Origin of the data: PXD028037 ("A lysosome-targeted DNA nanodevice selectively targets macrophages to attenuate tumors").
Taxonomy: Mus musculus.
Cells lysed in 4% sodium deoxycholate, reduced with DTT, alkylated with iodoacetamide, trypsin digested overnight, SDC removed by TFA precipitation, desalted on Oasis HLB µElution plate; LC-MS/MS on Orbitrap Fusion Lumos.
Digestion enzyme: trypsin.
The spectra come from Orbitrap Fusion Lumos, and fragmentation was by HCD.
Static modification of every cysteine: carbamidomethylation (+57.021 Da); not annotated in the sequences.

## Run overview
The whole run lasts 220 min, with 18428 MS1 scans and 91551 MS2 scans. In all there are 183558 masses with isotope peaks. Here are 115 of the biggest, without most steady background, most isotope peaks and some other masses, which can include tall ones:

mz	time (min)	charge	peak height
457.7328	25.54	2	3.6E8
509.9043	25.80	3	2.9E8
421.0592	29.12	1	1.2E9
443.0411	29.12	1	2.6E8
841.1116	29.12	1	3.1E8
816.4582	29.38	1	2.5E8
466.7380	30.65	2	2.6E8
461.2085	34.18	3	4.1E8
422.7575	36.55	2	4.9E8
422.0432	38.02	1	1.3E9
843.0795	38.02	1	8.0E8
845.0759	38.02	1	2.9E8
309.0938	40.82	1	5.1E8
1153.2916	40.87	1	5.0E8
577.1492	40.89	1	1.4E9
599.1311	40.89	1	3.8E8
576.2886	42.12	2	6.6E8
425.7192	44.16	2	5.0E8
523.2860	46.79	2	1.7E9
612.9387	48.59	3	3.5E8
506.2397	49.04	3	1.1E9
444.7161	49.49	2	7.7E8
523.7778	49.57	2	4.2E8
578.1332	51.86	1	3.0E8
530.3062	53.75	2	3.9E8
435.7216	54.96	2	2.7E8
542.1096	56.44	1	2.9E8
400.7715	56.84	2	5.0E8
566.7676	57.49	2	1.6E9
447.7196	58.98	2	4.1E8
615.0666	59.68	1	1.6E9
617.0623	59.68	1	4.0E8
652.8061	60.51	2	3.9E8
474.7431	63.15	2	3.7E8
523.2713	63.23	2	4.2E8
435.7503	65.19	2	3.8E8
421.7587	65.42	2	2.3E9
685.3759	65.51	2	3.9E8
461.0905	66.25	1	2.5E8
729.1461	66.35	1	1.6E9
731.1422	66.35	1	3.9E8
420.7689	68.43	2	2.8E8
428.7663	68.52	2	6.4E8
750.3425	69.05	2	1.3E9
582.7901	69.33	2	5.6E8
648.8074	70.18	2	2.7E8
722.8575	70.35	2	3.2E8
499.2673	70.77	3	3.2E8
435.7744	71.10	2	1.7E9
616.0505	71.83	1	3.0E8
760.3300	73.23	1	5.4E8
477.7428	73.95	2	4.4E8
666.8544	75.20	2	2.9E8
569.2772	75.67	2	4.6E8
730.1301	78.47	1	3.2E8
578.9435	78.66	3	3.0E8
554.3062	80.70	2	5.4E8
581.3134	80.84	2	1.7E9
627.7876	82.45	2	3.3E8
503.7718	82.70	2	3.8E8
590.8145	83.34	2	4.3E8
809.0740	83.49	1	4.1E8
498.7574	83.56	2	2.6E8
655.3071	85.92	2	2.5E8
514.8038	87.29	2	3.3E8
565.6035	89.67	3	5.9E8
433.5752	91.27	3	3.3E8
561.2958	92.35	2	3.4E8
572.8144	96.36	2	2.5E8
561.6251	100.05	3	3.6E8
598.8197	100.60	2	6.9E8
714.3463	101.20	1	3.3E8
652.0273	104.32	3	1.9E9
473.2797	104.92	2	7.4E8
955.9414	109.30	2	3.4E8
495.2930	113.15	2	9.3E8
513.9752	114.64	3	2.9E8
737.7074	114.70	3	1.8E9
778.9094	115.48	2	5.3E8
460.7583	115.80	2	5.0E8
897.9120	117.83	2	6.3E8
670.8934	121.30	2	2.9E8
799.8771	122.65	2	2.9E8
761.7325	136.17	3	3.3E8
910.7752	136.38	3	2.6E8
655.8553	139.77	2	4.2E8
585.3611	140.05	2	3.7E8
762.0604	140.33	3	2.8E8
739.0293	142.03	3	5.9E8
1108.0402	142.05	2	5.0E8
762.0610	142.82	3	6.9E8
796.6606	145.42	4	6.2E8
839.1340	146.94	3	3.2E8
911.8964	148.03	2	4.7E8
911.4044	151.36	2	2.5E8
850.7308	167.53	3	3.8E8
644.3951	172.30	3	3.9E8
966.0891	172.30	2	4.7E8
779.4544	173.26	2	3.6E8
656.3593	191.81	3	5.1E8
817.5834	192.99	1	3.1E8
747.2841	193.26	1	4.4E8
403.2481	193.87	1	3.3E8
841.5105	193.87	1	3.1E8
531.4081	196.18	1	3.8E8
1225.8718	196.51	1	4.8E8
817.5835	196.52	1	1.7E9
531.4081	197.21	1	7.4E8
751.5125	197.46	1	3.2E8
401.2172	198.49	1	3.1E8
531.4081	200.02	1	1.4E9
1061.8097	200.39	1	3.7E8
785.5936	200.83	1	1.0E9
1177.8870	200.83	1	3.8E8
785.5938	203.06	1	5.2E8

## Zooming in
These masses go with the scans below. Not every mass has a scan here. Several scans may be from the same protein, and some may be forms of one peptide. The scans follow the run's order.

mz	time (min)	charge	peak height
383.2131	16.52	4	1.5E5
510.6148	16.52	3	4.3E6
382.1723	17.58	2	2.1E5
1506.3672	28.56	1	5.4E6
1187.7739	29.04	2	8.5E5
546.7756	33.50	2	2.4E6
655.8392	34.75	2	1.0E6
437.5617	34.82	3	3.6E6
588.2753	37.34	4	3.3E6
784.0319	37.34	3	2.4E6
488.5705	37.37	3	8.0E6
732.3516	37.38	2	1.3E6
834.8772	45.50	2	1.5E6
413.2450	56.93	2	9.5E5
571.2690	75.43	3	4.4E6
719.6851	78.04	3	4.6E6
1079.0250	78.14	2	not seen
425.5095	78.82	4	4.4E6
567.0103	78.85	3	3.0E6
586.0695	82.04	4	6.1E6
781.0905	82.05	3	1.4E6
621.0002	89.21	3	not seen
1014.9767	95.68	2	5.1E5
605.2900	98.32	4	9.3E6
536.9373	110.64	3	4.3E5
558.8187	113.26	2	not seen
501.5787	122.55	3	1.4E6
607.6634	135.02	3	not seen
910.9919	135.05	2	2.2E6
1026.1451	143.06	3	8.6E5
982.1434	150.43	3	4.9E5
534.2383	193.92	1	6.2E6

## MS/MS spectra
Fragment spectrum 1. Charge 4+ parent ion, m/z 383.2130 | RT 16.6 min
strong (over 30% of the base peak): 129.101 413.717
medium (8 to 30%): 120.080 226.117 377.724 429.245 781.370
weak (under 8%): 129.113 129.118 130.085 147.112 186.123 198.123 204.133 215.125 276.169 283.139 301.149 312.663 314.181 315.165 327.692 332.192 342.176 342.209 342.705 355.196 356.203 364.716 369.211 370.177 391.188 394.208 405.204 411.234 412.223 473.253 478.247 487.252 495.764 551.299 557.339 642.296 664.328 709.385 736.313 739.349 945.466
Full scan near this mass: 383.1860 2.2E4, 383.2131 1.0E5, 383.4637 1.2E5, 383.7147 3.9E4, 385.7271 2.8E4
Best hit: QATAEKQLKEAQGK
Estimated confidence: 0.90
Fragment matches:
y1	147.11
y2	204.13
y3	332.19
b3	301.15
b6²⁺	315.17
y1-H2O	129.10
y1-NH3	130.09
y2-H2O	186.12
y3-H2O	314.18
b3-H2O	283.14

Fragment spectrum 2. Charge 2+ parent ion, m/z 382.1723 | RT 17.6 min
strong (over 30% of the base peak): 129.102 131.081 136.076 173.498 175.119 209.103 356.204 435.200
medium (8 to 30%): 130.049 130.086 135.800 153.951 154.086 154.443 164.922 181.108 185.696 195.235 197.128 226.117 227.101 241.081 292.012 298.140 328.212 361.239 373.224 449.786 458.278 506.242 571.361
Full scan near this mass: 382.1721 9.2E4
Best hit: no reliable match

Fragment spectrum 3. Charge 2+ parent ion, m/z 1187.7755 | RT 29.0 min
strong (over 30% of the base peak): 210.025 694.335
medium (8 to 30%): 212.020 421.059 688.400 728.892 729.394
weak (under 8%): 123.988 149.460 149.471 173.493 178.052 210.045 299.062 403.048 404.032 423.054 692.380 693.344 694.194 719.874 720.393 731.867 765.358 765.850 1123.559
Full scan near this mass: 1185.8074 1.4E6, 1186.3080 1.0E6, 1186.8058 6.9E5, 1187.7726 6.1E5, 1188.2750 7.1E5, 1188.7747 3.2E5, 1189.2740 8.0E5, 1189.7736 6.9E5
Best hit: none found

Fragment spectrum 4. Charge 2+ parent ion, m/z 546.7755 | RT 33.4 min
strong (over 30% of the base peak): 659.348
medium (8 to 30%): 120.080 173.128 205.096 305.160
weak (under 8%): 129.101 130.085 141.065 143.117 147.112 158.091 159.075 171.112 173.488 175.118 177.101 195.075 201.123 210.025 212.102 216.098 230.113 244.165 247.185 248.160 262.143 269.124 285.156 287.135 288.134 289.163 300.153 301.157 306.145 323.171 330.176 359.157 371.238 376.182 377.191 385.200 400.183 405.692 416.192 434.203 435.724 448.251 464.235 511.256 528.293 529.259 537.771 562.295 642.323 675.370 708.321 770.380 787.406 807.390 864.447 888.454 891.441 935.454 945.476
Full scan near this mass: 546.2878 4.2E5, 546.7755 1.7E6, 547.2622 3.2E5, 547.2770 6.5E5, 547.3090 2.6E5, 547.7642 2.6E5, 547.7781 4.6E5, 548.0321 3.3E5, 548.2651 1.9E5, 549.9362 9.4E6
Best hit: FGTQPNSVSR
Estimated confidence: 0.99
Fragment matches:
y1	175.12
y4	448.25
y5	562.30
y6	659.35
y6²⁺	330.18
y7	787.41
y8	888.45
y9	945.48
b2	205.10
b3	306.15
b4	434.20
y1-NH3	158.09
y6-NH3	642.32
y7-NH3	770.38
y7-H2O²⁺	385.20
y8-H2O²⁺	435.72
y9-H2O²⁺	464.24
b3-H2O	288.13
b4-H2O	416.19
a2	177.10
precursor-H2O²⁺	537.77
int GT-H2O	141.07
int GT	159.08
int PN	212.10
int TQ	230.11
int GTQ-H2O	269.12
int GTQ	287.14
immonium F	120.08

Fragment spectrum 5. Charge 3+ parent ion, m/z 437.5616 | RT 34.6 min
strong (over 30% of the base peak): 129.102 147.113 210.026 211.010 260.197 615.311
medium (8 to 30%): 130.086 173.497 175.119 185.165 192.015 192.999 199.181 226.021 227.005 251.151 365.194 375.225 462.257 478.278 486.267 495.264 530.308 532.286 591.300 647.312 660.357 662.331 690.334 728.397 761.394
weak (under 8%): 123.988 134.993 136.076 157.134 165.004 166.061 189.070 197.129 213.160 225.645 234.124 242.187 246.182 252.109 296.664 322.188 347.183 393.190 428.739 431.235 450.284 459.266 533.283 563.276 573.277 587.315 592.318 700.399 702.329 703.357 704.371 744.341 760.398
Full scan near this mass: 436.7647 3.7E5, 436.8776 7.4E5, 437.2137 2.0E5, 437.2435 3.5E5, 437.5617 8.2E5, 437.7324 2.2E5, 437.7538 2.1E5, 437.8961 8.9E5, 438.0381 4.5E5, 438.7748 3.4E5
Best hit: LHNLNQESDLK
Estimated confidence: 0.99
Fragment matches:
y1	147.11
y2	260.20
y3	375.23
y4	462.26
y5	591.30
b2	251.15
b3	365.19
b4	478.28
b5	592.32
b5²⁺	296.66
y1-H2O	129.10
y1-NH3	130.09
y2-H2O	242.19
y6-NH3	702.33
b3-H2O	347.18
b6-NH3	703.36
a4	450.28

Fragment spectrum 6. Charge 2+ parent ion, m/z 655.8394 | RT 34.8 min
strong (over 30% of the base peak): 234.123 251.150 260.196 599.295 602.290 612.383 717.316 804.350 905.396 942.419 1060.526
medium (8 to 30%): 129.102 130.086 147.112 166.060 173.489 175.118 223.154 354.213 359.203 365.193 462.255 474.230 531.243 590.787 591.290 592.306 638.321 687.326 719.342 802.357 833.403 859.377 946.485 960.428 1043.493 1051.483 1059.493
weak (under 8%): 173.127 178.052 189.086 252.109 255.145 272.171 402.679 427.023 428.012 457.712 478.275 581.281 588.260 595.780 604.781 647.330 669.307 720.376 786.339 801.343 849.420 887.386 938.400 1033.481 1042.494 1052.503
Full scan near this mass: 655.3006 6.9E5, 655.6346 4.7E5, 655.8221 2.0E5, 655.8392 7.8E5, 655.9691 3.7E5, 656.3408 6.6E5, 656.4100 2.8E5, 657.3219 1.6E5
Same neutral mass as scan 5, in a different charge state and at about the same time. Recurring here: that scan's b2, b3, b4, y1, y2 and y4.
Best hit: LHNLNQESDLK
Estimated confidence: 0.99
Fragment matches:
y1	147.11
y2	260.20
y4	462.26
y7	833.40
y8	946.49
y9	1060.53
y10²⁺	599.30
b2	251.15
b3	365.19
b4	478.28
b6	720.38
b7	849.42
b9	1051.48
y1-H2O	129.10
y1-NH3	130.09
y9-NH3	1043.49
y10-NH3²⁺	590.79
a2	223.15
precursor-NH3²⁺	647.33
int HN	252.11

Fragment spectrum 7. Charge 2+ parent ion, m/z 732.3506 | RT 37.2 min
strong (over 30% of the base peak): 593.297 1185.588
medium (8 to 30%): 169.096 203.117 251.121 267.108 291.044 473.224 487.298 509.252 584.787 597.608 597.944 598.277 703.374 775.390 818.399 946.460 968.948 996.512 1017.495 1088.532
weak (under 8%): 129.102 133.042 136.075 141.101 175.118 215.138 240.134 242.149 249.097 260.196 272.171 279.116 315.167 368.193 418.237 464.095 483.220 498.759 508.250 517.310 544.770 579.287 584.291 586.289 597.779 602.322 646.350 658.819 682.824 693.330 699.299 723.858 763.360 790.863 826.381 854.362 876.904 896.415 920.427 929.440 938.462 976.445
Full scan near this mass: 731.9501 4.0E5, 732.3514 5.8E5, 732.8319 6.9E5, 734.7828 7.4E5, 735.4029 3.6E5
Best hit: FMPAAQDTDSKPR
Estimated confidence: 0.99
Fragment matches:
y1	175.12
y2	272.17
y4	487.30
y5	602.32
y6	703.37
y7	818.40
y8	946.46
y9	1017.50
y9²⁺	509.25
y10	1088.53
y10²⁺	544.77
y11	1185.59
y11²⁺	593.30
y12²⁺	658.82
b2	279.12
y8-NH3	929.44
y11-H2O²⁺	584.29
y11-NH3²⁺	584.79
a2	251.12
int PA-CO	141.10
int PA	169.10
int PAA	240.13
int PAAQ	368.19
int PAAQD	483.22

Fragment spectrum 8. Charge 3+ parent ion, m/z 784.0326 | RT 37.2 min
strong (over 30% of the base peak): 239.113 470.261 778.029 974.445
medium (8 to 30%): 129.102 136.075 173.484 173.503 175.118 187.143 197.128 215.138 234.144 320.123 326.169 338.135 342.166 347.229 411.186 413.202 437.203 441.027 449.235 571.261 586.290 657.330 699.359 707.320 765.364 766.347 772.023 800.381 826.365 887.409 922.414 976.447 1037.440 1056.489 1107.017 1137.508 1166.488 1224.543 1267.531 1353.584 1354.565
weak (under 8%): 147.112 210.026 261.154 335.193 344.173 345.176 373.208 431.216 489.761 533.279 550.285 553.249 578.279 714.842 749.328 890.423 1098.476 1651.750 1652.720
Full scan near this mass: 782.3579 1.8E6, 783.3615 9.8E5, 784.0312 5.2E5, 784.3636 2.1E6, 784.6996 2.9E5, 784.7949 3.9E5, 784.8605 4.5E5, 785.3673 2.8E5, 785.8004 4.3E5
Best hit: HTFGQKPSLSTEDSQEENTSK
Estimated confidence: 0.99
Fragment matches:
y1	147.11
y2	234.14
y3	335.19
y4	449.24
y5	578.28
y6	707.32
y8	922.41
y9	1037.44
y10	1166.49
y11	1267.53
y12	1354.57
y15	1651.75
y15²⁺	826.37
y16²⁺	890.42
y19²⁺	1056.49
y20²⁺	1107.02
b2	239.11
b5	571.26
b6	699.36
b12²⁺	657.33
b13²⁺	714.84
y1-H2O	129.10
y18-NH3²⁺	974.45
b5-H2O	553.25
b9-H2O²⁺	489.76
b10-H2O²⁺	533.28
precursor-H2O³⁺	778.03
int LSTE	431.22

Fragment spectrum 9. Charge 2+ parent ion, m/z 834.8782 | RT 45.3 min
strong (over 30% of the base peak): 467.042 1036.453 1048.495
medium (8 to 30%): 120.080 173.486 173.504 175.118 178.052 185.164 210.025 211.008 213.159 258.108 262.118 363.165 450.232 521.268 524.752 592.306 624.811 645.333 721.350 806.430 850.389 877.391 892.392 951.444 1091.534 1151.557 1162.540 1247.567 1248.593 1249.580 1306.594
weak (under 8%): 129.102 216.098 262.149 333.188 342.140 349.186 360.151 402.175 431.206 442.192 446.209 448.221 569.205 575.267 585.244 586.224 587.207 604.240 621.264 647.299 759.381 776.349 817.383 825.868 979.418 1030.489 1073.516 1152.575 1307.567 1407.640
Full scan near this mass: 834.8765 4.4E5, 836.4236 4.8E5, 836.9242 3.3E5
Best hit: FNTGSNPTEEAATSSR
Estimated confidence: 0.99
Fragment matches:
y1	175.12
y2	262.15
y3	349.19
y4	450.23
y5	521.27
y6	592.31
y7	721.35
y8	850.39
y9	951.44
y10	1048.50
y10²⁺	524.75
y11	1162.54
y12	1249.58
y13	1306.59
y14	1407.64
b2	262.12
b3	363.17
b6	621.26
y10-H2O	1030.49
b4-H2O	402.18
b6-NH3	604.24
precursor-H2O²⁺	825.87
int NT	216.10
int NTGS	360.15
int NPTE	442.19
immonium F	120.08

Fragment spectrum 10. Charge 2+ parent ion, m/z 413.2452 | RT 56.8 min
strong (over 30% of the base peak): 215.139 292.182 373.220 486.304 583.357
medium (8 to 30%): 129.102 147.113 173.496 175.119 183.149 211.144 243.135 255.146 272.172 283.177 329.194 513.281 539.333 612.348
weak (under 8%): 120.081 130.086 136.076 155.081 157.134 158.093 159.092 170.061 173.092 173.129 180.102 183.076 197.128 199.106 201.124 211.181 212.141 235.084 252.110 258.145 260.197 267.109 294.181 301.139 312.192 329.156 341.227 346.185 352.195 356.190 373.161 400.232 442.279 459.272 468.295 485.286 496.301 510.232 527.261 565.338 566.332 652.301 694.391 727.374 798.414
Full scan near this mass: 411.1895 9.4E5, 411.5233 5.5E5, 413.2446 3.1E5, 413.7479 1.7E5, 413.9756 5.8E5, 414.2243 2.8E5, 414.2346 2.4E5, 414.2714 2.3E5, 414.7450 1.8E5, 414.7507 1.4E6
Best hit: LEPLTPR
Estimated confidence: 0.99
Fragment matches:
y1	175.12
y2	272.17
y3	373.22
y4	486.30
y5	583.36
y5²⁺	292.18
b2	243.14
y1-NH3	158.09
y2-NH3	255.15
y3-NH3	356.19
y4-H2O	468.30
y5-NH3	566.33
y5-H2O²⁺	283.18
y6-H2O	694.39
a2	215.14
a3	312.19
int PL-CO	183.15
int TP	199.11
int PL	211.14
Probably co-isolated: AIRDGVIEASINHEK (4+), giving y1 147.11, b5 513.28, y4 527.26, b6 612.35, y6 727.37, y7 798.41

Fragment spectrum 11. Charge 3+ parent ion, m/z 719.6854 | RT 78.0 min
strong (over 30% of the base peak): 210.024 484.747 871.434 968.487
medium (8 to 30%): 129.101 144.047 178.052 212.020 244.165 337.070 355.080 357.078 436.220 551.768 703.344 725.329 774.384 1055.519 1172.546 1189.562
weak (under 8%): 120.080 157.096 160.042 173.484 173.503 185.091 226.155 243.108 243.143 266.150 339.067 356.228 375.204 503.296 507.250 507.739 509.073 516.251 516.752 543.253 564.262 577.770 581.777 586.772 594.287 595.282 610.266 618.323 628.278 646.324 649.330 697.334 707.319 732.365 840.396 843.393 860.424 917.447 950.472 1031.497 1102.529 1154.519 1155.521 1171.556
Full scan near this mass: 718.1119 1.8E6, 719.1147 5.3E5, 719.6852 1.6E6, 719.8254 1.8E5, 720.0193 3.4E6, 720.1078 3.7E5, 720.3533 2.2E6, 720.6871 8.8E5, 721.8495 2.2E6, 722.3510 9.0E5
Best hit: KNLFDNQGNASPPAGPSSMPK
Estimated confidence: 0.99
Fragment matches:
y2	244.17
y3	375.20
y6	646.32
y7	703.34
y8	774.38
y9	871.43
y9²⁺	436.22
y10	968.49
y10²⁺	484.75
y11	1055.52
b2	243.14
b3	356.23
b4	503.30
b5	618.32
b6	732.37
b7	860.42
b8	917.45
b9	1031.50
b9²⁺	516.25
b10	1102.53
b10²⁺	551.77
b11	1189.56
b11²⁺	595.28
y1-H2O	129.10
y2-H2O	226.16
y10-H2O	950.47
b7-NH3	843.39
b9-H2O²⁺	507.25
b9-NH3²⁺	507.74
b10-NH3²⁺	543.25
b11-H2O	1171.56
b11-NH3	1172.55
b11-NH3²⁺	586.77
int SP-CO	157.10
int SP	185.09
int NQ	243.11
int PPA	266.15
immonium F	120.08
b9²⁺ 13C	516.75

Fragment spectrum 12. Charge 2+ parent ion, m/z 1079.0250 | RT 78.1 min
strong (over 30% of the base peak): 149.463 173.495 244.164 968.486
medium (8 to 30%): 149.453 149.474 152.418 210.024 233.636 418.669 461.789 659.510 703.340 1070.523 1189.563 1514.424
Same neutral mass as scan 11, at another charge and at about the same time. The peaks in common include scan 11's b11, y2, y7 and y10.
Best hit: KNLFDNQGNASPPAGPSSMPK
Estimated confidence: 0.60
Fragment matches:
y2	244.16
y7	703.34
y10	968.49
b11	1189.56
precursor-NH3²⁺	1070.52

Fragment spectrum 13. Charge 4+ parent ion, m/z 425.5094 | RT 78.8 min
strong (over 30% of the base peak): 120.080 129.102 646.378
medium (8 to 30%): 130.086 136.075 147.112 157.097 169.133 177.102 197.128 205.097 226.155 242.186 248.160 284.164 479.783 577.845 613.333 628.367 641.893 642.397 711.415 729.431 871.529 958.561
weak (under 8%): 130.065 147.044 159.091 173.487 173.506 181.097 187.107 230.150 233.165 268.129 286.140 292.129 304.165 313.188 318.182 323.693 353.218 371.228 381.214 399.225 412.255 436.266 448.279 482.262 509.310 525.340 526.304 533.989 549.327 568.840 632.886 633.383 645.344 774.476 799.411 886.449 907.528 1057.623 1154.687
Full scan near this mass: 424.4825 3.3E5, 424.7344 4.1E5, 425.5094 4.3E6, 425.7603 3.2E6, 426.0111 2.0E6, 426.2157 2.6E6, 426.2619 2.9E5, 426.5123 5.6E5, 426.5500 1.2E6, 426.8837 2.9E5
Best hit: VGFLKPVSPKPTSLTK
Estimated confidence: 0.99
Fragment matches:
y1	147.11
y2	248.16
y4	448.28
y5	549.33
y6	646.38
y6²⁺	323.69
y7	774.48
y8	871.53
y8²⁺	436.27
y9	958.56
y9²⁺	479.78
y10	1057.62
y10³⁺	353.22
y11	1154.69
y11²⁺	577.85
y12²⁺	641.89
y15³⁺	533.99
b2	157.10
b3	304.17
b6	642.40
y1-NH3	130.09
y2-H2O	230.15
y6-H2O	628.37
y11-H2O²⁺	568.84
y12-H2O²⁺	632.89
y12-NH3²⁺	633.38
b6-NH3²⁺	313.19
a2	129.10
int PV-CO	169.13
int GF-CO	177.10
int VS	187.11
int PV	197.13
int GF	205.10
int KP	226.16
int LK	242.19
int PTS-H2O	268.13
int PVS	284.16
int PTS	286.14
int GFL	318.18
int PVSP	381.21
int PTSL	399.23
int KPVS	412.26
int PVSPK	509.31
immonium F	120.08
Probably co-isolated: YQVSWSLEHK (3+), giving b2 292.13, y4 526.30, y5 613.33, y6 799.41, y7 886.45

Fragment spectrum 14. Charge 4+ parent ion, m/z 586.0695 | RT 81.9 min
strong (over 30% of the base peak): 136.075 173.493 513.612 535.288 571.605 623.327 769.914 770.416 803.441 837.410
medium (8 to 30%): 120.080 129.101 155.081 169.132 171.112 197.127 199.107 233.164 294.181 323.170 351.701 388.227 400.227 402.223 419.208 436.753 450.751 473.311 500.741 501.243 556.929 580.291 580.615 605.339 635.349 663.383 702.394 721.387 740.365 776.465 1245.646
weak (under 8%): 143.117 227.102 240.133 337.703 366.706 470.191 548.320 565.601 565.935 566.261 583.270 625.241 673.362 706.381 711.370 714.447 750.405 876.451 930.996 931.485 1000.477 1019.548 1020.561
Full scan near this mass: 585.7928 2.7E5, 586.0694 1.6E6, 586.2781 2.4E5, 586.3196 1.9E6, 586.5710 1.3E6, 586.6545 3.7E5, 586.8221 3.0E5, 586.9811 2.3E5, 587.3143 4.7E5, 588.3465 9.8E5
Best hit: TPGPKPGPAPPVPENELKPGFSK
Estimated confidence: 0.99
Fragment matches:
y5	535.29
y6	663.38
y7	776.47
y9	1019.55
y11	1245.65
y11²⁺	623.33
y13²⁺	721.39
y14²⁺	769.91
y14³⁺	513.61
y18²⁺	931.00
b2	199.11
b7	635.35
b8²⁺	366.71
b9	803.44
b9²⁺	402.22
b10²⁺	450.75
y1-H2O	129.10
a2	171.11
int PG	155.08
int PV-CO	169.13
int PV	197.13
int PE	227.10
int PPV	294.18
int PGPA	323.17
int PENE	470.19
int PKPGPA	548.32
int PENEL	583.27
int PENELK	711.37
immonium F	120.08
y14²⁺ 13C	770.42
y9 13C	1020.56

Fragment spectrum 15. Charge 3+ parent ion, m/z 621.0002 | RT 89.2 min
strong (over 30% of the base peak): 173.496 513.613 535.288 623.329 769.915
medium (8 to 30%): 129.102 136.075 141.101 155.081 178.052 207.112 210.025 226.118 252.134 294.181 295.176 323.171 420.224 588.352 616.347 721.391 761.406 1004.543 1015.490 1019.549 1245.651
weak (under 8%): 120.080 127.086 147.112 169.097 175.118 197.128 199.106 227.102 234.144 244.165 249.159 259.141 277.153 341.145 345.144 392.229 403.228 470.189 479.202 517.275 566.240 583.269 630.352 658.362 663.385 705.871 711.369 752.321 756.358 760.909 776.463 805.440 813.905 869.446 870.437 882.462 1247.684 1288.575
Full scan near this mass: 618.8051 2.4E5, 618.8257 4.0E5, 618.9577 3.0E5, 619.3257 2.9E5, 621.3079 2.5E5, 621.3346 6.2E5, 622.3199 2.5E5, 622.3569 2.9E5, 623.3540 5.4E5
Compared with scan 14, this peptide measures about 480.27 Da lighter. The peaks in common include scan 14's y5, y6, y7, y9, y11, y11²⁺, y13²⁺ and y14²⁺. Moved by the same mass: scan 14's b7 to 155.08 (b2 here), b9 to 323.17 (b4 here).
Best hit: PGPAPPVPENELKPGFSK
Estimated confidence: 0.99
Fragment matches:
y1	147.11
y2	234.14
y5	535.29
y6	663.39
y7	776.46
y9	1019.55
y11	1245.65
y11²⁺	623.33
y13²⁺	721.39
y14²⁺	769.92
y15²⁺	805.44
y17²⁺	882.46
b2	155.08
b3	252.13
b4	323.17
b5	420.22
b6	517.28
b7	616.35
y1-H2O	129.10
y5-H2O²⁺	259.14
y14-H2O²⁺	760.91
y14-NH3²⁺	761.41
a2	127.09
a4	295.18
a5	392.23
a7	588.35
int PA-CO	141.10
int PA	169.10
int PV	197.13
int PE-CO	199.11
int GPA	226.12
int PE	227.10
int PPV	294.18
int PEN	341.15
int PENE	470.19
int PENEL	583.27
int PENELK	711.37
immonium F	120.08

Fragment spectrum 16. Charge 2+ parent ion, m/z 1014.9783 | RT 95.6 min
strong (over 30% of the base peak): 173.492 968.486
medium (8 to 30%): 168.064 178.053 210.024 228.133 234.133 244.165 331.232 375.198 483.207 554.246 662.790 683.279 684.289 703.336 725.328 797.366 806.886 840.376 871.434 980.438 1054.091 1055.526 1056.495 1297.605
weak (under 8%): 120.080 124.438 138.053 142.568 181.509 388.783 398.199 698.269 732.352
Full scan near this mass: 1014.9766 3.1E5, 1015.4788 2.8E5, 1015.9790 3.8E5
Compared with scan 11, the neutral mass is about 128.09 Da lighter. The peaks in common include that scan's y2, y7, y9, y10 and y11. Moved by the same mass: scan 11's b3 to 228.13 (b2 here), b4 to 375.20 (b3 here).
Best hit: NLFDNQGNASPPAGPSSMPK
Estimated confidence: 0.90
Fragment matches:
y2	244.17
y7	703.34
y9	871.43
y10	968.49
y11	1055.53
y14	1297.61
b2	228.13
b3	375.20
immonium F	120.08

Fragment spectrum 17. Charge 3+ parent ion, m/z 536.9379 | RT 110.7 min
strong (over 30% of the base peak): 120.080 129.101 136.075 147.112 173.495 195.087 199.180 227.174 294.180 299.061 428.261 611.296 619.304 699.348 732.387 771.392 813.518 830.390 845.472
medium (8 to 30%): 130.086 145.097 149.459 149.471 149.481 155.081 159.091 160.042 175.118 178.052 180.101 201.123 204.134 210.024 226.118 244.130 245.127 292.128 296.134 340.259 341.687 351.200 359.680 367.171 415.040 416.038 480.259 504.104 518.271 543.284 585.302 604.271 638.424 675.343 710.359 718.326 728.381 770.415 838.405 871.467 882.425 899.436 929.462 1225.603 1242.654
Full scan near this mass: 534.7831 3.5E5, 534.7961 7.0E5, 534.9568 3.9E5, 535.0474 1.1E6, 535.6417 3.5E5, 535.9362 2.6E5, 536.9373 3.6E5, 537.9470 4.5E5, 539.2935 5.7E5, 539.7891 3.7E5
Best hit: ATGHPFVQYQWFK
Estimated confidence: 0.99
Fragment matches:
y1	147.11
y2	294.18
y3	480.26
y5	771.39
y6	899.44
b4	367.17
b6	611.30
b7	710.36
b8	838.41
y1-H2O	129.10
y1-NH3	130.09
y6-NH3	882.43
y9-NH3	1225.60
b2-H2O	155.08
a2	145.10
int TGH	296.13
immonium F	120.08
immonium Y	136.08
immonium W	159.09

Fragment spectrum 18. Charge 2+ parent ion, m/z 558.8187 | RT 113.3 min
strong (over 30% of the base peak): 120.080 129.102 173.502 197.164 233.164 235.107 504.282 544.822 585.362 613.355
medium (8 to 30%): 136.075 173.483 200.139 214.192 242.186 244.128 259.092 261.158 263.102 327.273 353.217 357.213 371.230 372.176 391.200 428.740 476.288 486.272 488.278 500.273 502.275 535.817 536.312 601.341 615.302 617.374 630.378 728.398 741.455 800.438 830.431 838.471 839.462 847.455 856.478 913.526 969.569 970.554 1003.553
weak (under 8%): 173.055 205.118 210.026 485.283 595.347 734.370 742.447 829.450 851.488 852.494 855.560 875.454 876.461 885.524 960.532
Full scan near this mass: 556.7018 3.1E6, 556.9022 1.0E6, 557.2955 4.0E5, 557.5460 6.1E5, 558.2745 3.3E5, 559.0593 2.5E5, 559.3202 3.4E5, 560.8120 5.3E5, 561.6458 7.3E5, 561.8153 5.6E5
Best hit: KLEELLSER
Estimated confidence: 0.95
Fragment matches:
y3	391.20
y4	504.28
y5	617.37
y7	875.45
b2	242.19
b3	371.23
b4	500.27
b5	613.36
y4-H2O	486.27
y4-NH3²⁺	244.13
y6-H2O	728.40
b3-H2O	353.22
b5-H2O	595.35
a2	214.19
a5	585.36
y7 13C	876.46

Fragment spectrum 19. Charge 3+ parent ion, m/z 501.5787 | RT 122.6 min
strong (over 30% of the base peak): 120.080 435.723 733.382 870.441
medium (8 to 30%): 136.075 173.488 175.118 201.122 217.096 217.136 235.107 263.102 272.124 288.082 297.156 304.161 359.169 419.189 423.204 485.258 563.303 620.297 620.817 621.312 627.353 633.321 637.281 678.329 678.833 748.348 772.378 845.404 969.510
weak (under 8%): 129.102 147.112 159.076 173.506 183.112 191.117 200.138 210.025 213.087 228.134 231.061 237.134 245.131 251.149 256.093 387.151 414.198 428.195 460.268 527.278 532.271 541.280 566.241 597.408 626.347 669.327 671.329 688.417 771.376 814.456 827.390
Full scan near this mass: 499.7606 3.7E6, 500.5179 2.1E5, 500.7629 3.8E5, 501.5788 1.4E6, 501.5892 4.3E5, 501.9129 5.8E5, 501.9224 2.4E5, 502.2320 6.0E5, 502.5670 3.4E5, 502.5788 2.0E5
Best hit: FDDGVVHLCWVR
Estimated confidence: 0.99
Fragment matches:
y1	175.12
y3	460.27
y4	620.30
y5	733.38
y6	870.44
y6²⁺	435.72
y7	969.51
y7²⁺	485.26
y9²⁺	563.30
y10²⁺	620.82
y11²⁺	678.33
b2	263.10
y11-H2O²⁺	669.33
a2	235.11
int DD	231.06
int VH	237.13
int HL	251.15
int DGV	272.12
int DDG	288.08
int DDGV	387.15
immonium F	120.08
y11²⁺ 13C	678.83
Probably co-isolated: MINLSVPDTIDER (3+), giving b2 245.13, y2 304.16, y3 419.19, y4 532.27, y5 633.32, y6 748.35, y7 845.40

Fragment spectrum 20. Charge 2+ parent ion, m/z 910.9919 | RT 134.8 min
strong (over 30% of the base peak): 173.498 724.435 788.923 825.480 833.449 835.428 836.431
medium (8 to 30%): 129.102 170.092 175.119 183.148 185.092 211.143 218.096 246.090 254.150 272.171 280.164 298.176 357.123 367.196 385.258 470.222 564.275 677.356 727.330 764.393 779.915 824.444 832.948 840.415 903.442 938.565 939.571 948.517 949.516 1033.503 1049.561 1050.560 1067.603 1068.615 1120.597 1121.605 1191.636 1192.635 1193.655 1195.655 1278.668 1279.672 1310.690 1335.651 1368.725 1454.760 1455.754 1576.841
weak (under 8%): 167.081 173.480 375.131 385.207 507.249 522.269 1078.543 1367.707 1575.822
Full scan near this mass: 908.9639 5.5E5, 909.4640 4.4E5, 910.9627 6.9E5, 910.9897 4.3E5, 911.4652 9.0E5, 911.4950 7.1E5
Best hit: GVPLSGDQEITPELLPR
Estimated confidence: 0.99
Fragment matches:
y1	175.12
y2	272.17
y3	385.26
y6	724.44
y7	825.48
y8	938.57
y9	1067.60
y10	1195.66
y11	1310.69
y12	1367.71
y13	1454.76
y15²⁺	832.95
b3	254.15
y15-NH3²⁺	824.44
a2	129.10
int PLS-H2O	280.16
int PLS	298.18
int PLSGD	470.22
y8 13C	939.57
Probably co-isolated: NMPSLSAATLASLGGTSSR (2+), giving b2 246.09, y5 507.25, y6 564.28, y7 677.36, y8 764.39, y9 835.43, y11 1049.56, y12 1120.60, y13 1191.64, y14 1278.67, y17 1575.82

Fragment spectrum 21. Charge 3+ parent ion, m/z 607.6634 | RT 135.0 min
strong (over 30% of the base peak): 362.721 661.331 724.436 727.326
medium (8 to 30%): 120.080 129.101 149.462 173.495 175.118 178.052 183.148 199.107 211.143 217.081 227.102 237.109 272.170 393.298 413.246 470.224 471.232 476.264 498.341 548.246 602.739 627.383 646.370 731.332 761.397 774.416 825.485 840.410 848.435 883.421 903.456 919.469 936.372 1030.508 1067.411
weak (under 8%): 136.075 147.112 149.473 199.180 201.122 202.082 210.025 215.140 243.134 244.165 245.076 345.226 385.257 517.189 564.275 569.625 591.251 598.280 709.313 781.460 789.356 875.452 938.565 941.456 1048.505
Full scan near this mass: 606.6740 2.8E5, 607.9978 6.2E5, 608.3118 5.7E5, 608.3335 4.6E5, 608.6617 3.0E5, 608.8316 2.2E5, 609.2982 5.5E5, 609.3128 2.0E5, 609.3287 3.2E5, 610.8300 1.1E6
The same neutral mass as scan 20, in a different charge state and at about the same time. The peaks in common include scan 20's y1, y2, y3, y6, y7 and y8.
Best hit: GVPLSGDQEITPELLPR
Estimated confidence: 0.99
Fragment matches:
y1	175.12
y2	272.17
y3	385.26
y4	498.34
y5	627.38
y6	724.44
y6²⁺	362.72
y7	825.49
y7²⁺	413.25
y8	938.57
b9	883.42
a2	129.10
int PLSGD	470.22
int PLSGDQ	598.28
Probably co-isolated: RFDEILEASDGIMVAR (3+), giving y3 345.23, y4 476.26, b4 548.25, y6 646.37, b5 661.33, y7 761.40, b6 774.42, y8 848.44, b7 903.46, y9 919.47, y10 1048.51

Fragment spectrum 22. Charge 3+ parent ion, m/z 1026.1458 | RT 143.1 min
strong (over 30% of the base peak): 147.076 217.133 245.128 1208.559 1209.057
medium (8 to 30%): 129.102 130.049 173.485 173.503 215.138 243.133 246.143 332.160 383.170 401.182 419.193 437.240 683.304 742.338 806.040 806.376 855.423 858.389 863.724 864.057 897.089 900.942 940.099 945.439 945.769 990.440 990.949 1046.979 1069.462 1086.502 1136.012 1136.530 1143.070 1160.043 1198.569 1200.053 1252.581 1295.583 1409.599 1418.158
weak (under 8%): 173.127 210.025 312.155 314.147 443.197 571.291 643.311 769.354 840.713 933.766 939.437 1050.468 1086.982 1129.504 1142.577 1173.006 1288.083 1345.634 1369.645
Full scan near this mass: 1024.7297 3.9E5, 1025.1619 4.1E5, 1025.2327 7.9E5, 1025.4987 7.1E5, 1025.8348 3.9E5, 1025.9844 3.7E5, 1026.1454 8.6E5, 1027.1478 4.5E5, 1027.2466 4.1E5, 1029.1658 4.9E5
Best hit: IEPFSSPPELPDVMKPQDSGGSANEQAVQ plus a sodium ion in place of a proton (+21.982 Da), site not determined
Estimated confidence: 0.40
Fragment matches:
y1	147.08
y2	246.14
y11	1069.46
y14	1409.60
y15²⁺	769.35
y19²⁺	990.44
y20²⁺	1046.98
y22²⁺	1160.04
y23²⁺	1208.56
y25²⁺	1295.58
y27³⁺	945.44
b2	243.13
b8	855.42
y1-NH3	130.05
y23-NH3²⁺	1200.05
b6-H2O	643.31
a2	215.14
int PDV	312.16
int PFS-H2O	314.15
int PFS	332.16
int PFSS	419.19
int PPEL	437.24
int PDVM	443.20
int PDVMK	571.29
y27³⁺ 13C	945.77
y19²⁺ 13C	990.95
y23²⁺ 13C	1209.06

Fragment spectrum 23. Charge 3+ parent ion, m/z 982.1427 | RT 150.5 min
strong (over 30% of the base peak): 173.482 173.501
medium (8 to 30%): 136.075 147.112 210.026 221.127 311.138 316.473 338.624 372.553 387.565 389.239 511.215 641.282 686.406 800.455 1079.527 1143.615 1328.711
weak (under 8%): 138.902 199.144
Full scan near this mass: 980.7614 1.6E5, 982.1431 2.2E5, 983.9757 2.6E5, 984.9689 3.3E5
Best hit: YFEAYLPQGTASSSNPSACLNPTVLEK
Estimated confidence: 0.90
Fragment matches:
y1	147.11
y3	389.24
y6	686.41
y7	800.46
y12	1328.71
y21²⁺	1079.53
b2	311.14
b4	511.22
immonium Y	136.08

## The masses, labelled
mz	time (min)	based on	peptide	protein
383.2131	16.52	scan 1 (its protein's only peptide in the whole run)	QATAEKQLKEAQGK	Rab3ip (rests on one peptide)
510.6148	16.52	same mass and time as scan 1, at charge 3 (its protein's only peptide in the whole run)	QATAEKQLKEAQGK	Rab3ip (rests on one peptide)
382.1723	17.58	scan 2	unassigned	-
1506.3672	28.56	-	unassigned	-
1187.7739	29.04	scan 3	unassigned	-
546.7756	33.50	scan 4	FGTQPNSVSR	Fyb1
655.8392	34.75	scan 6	LHNLNQESDLK	Fyb1
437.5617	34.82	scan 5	LHNLNQESDLK	Fyb1
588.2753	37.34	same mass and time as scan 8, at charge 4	HTFGQKPSLSTEDSQEENTSK	Fyb1
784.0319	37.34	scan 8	HTFGQKPSLSTEDSQEENTSK	Fyb1
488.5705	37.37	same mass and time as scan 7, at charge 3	FMPAAQDTDSKPR	Fyb1
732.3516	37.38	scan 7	FMPAAQDTDSKPR	Fyb1
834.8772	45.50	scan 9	FNTGSNPTEEAATSSR	Fyb1
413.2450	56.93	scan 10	LEPLTPR	Sphk2
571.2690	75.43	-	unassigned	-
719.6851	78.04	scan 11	KNLFDNQGNASPPAGPSSMPK	Fyb1
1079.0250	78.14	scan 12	KNLFDNQGNASPPAGPSSMPK (uncertain)	Fyb1, if the peptide is right
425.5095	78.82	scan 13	VGFLKPVSPKPTSLTK	Fyb1
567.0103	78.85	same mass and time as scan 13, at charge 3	VGFLKPVSPKPTSLTK	Fyb1
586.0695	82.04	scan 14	TPGPKPGPAPPVPENELKPGFSK	Fyb1
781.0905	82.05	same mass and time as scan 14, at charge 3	TPGPKPGPAPPVPENELKPGFSK	Fyb1
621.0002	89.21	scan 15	PGPAPPVPENELKPGFSK	Fyb1
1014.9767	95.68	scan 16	NLFDNQGNASPPAGPSSMPK	Fyb1
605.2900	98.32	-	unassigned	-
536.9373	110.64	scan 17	ATGHPFVQYQWFK	Malt1
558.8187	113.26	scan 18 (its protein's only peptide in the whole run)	KLEELLSER	Bbs9 (rests on one peptide)
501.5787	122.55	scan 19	FDDGVVHLCWVR	Sphk2
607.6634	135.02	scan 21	GVPLSGDQEITPELLPR	Sphk2
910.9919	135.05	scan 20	GVPLSGDQEITPELLPR	Sphk2
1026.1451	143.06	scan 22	IEPFSSPPELPDVMKPQDSGGSANEQAVQ plus a sodium ion in place of a proton (+21.982 Da), site not determined (only a guess)	Elob, if the peptide is right
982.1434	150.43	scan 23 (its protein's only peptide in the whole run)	YFEAYLPQGTASSSNPSACLNPTVLEK	Dnph1 (rests on one peptide)
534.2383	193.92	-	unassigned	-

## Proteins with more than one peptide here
- Scans 4, 5, 6, 7, 8, 9, 11, 13, 14, 15 and 16: 10 peptides of FYN-binding protein 1 (Fyb1, O35601). These scans cover residues 4-19, 36-56, 92-101, 107-122, 137-170, 178-190 and 194-214 of its 819 residues. Scan 12 may belong here too.
- Scans 10, 19, 20 and 21: 3 peptides of Sphingosine kinase 2 (Sphk2, Q9JIA7). These scans cover residues 128-144, 525-536 and 574-580 of its 617 residues.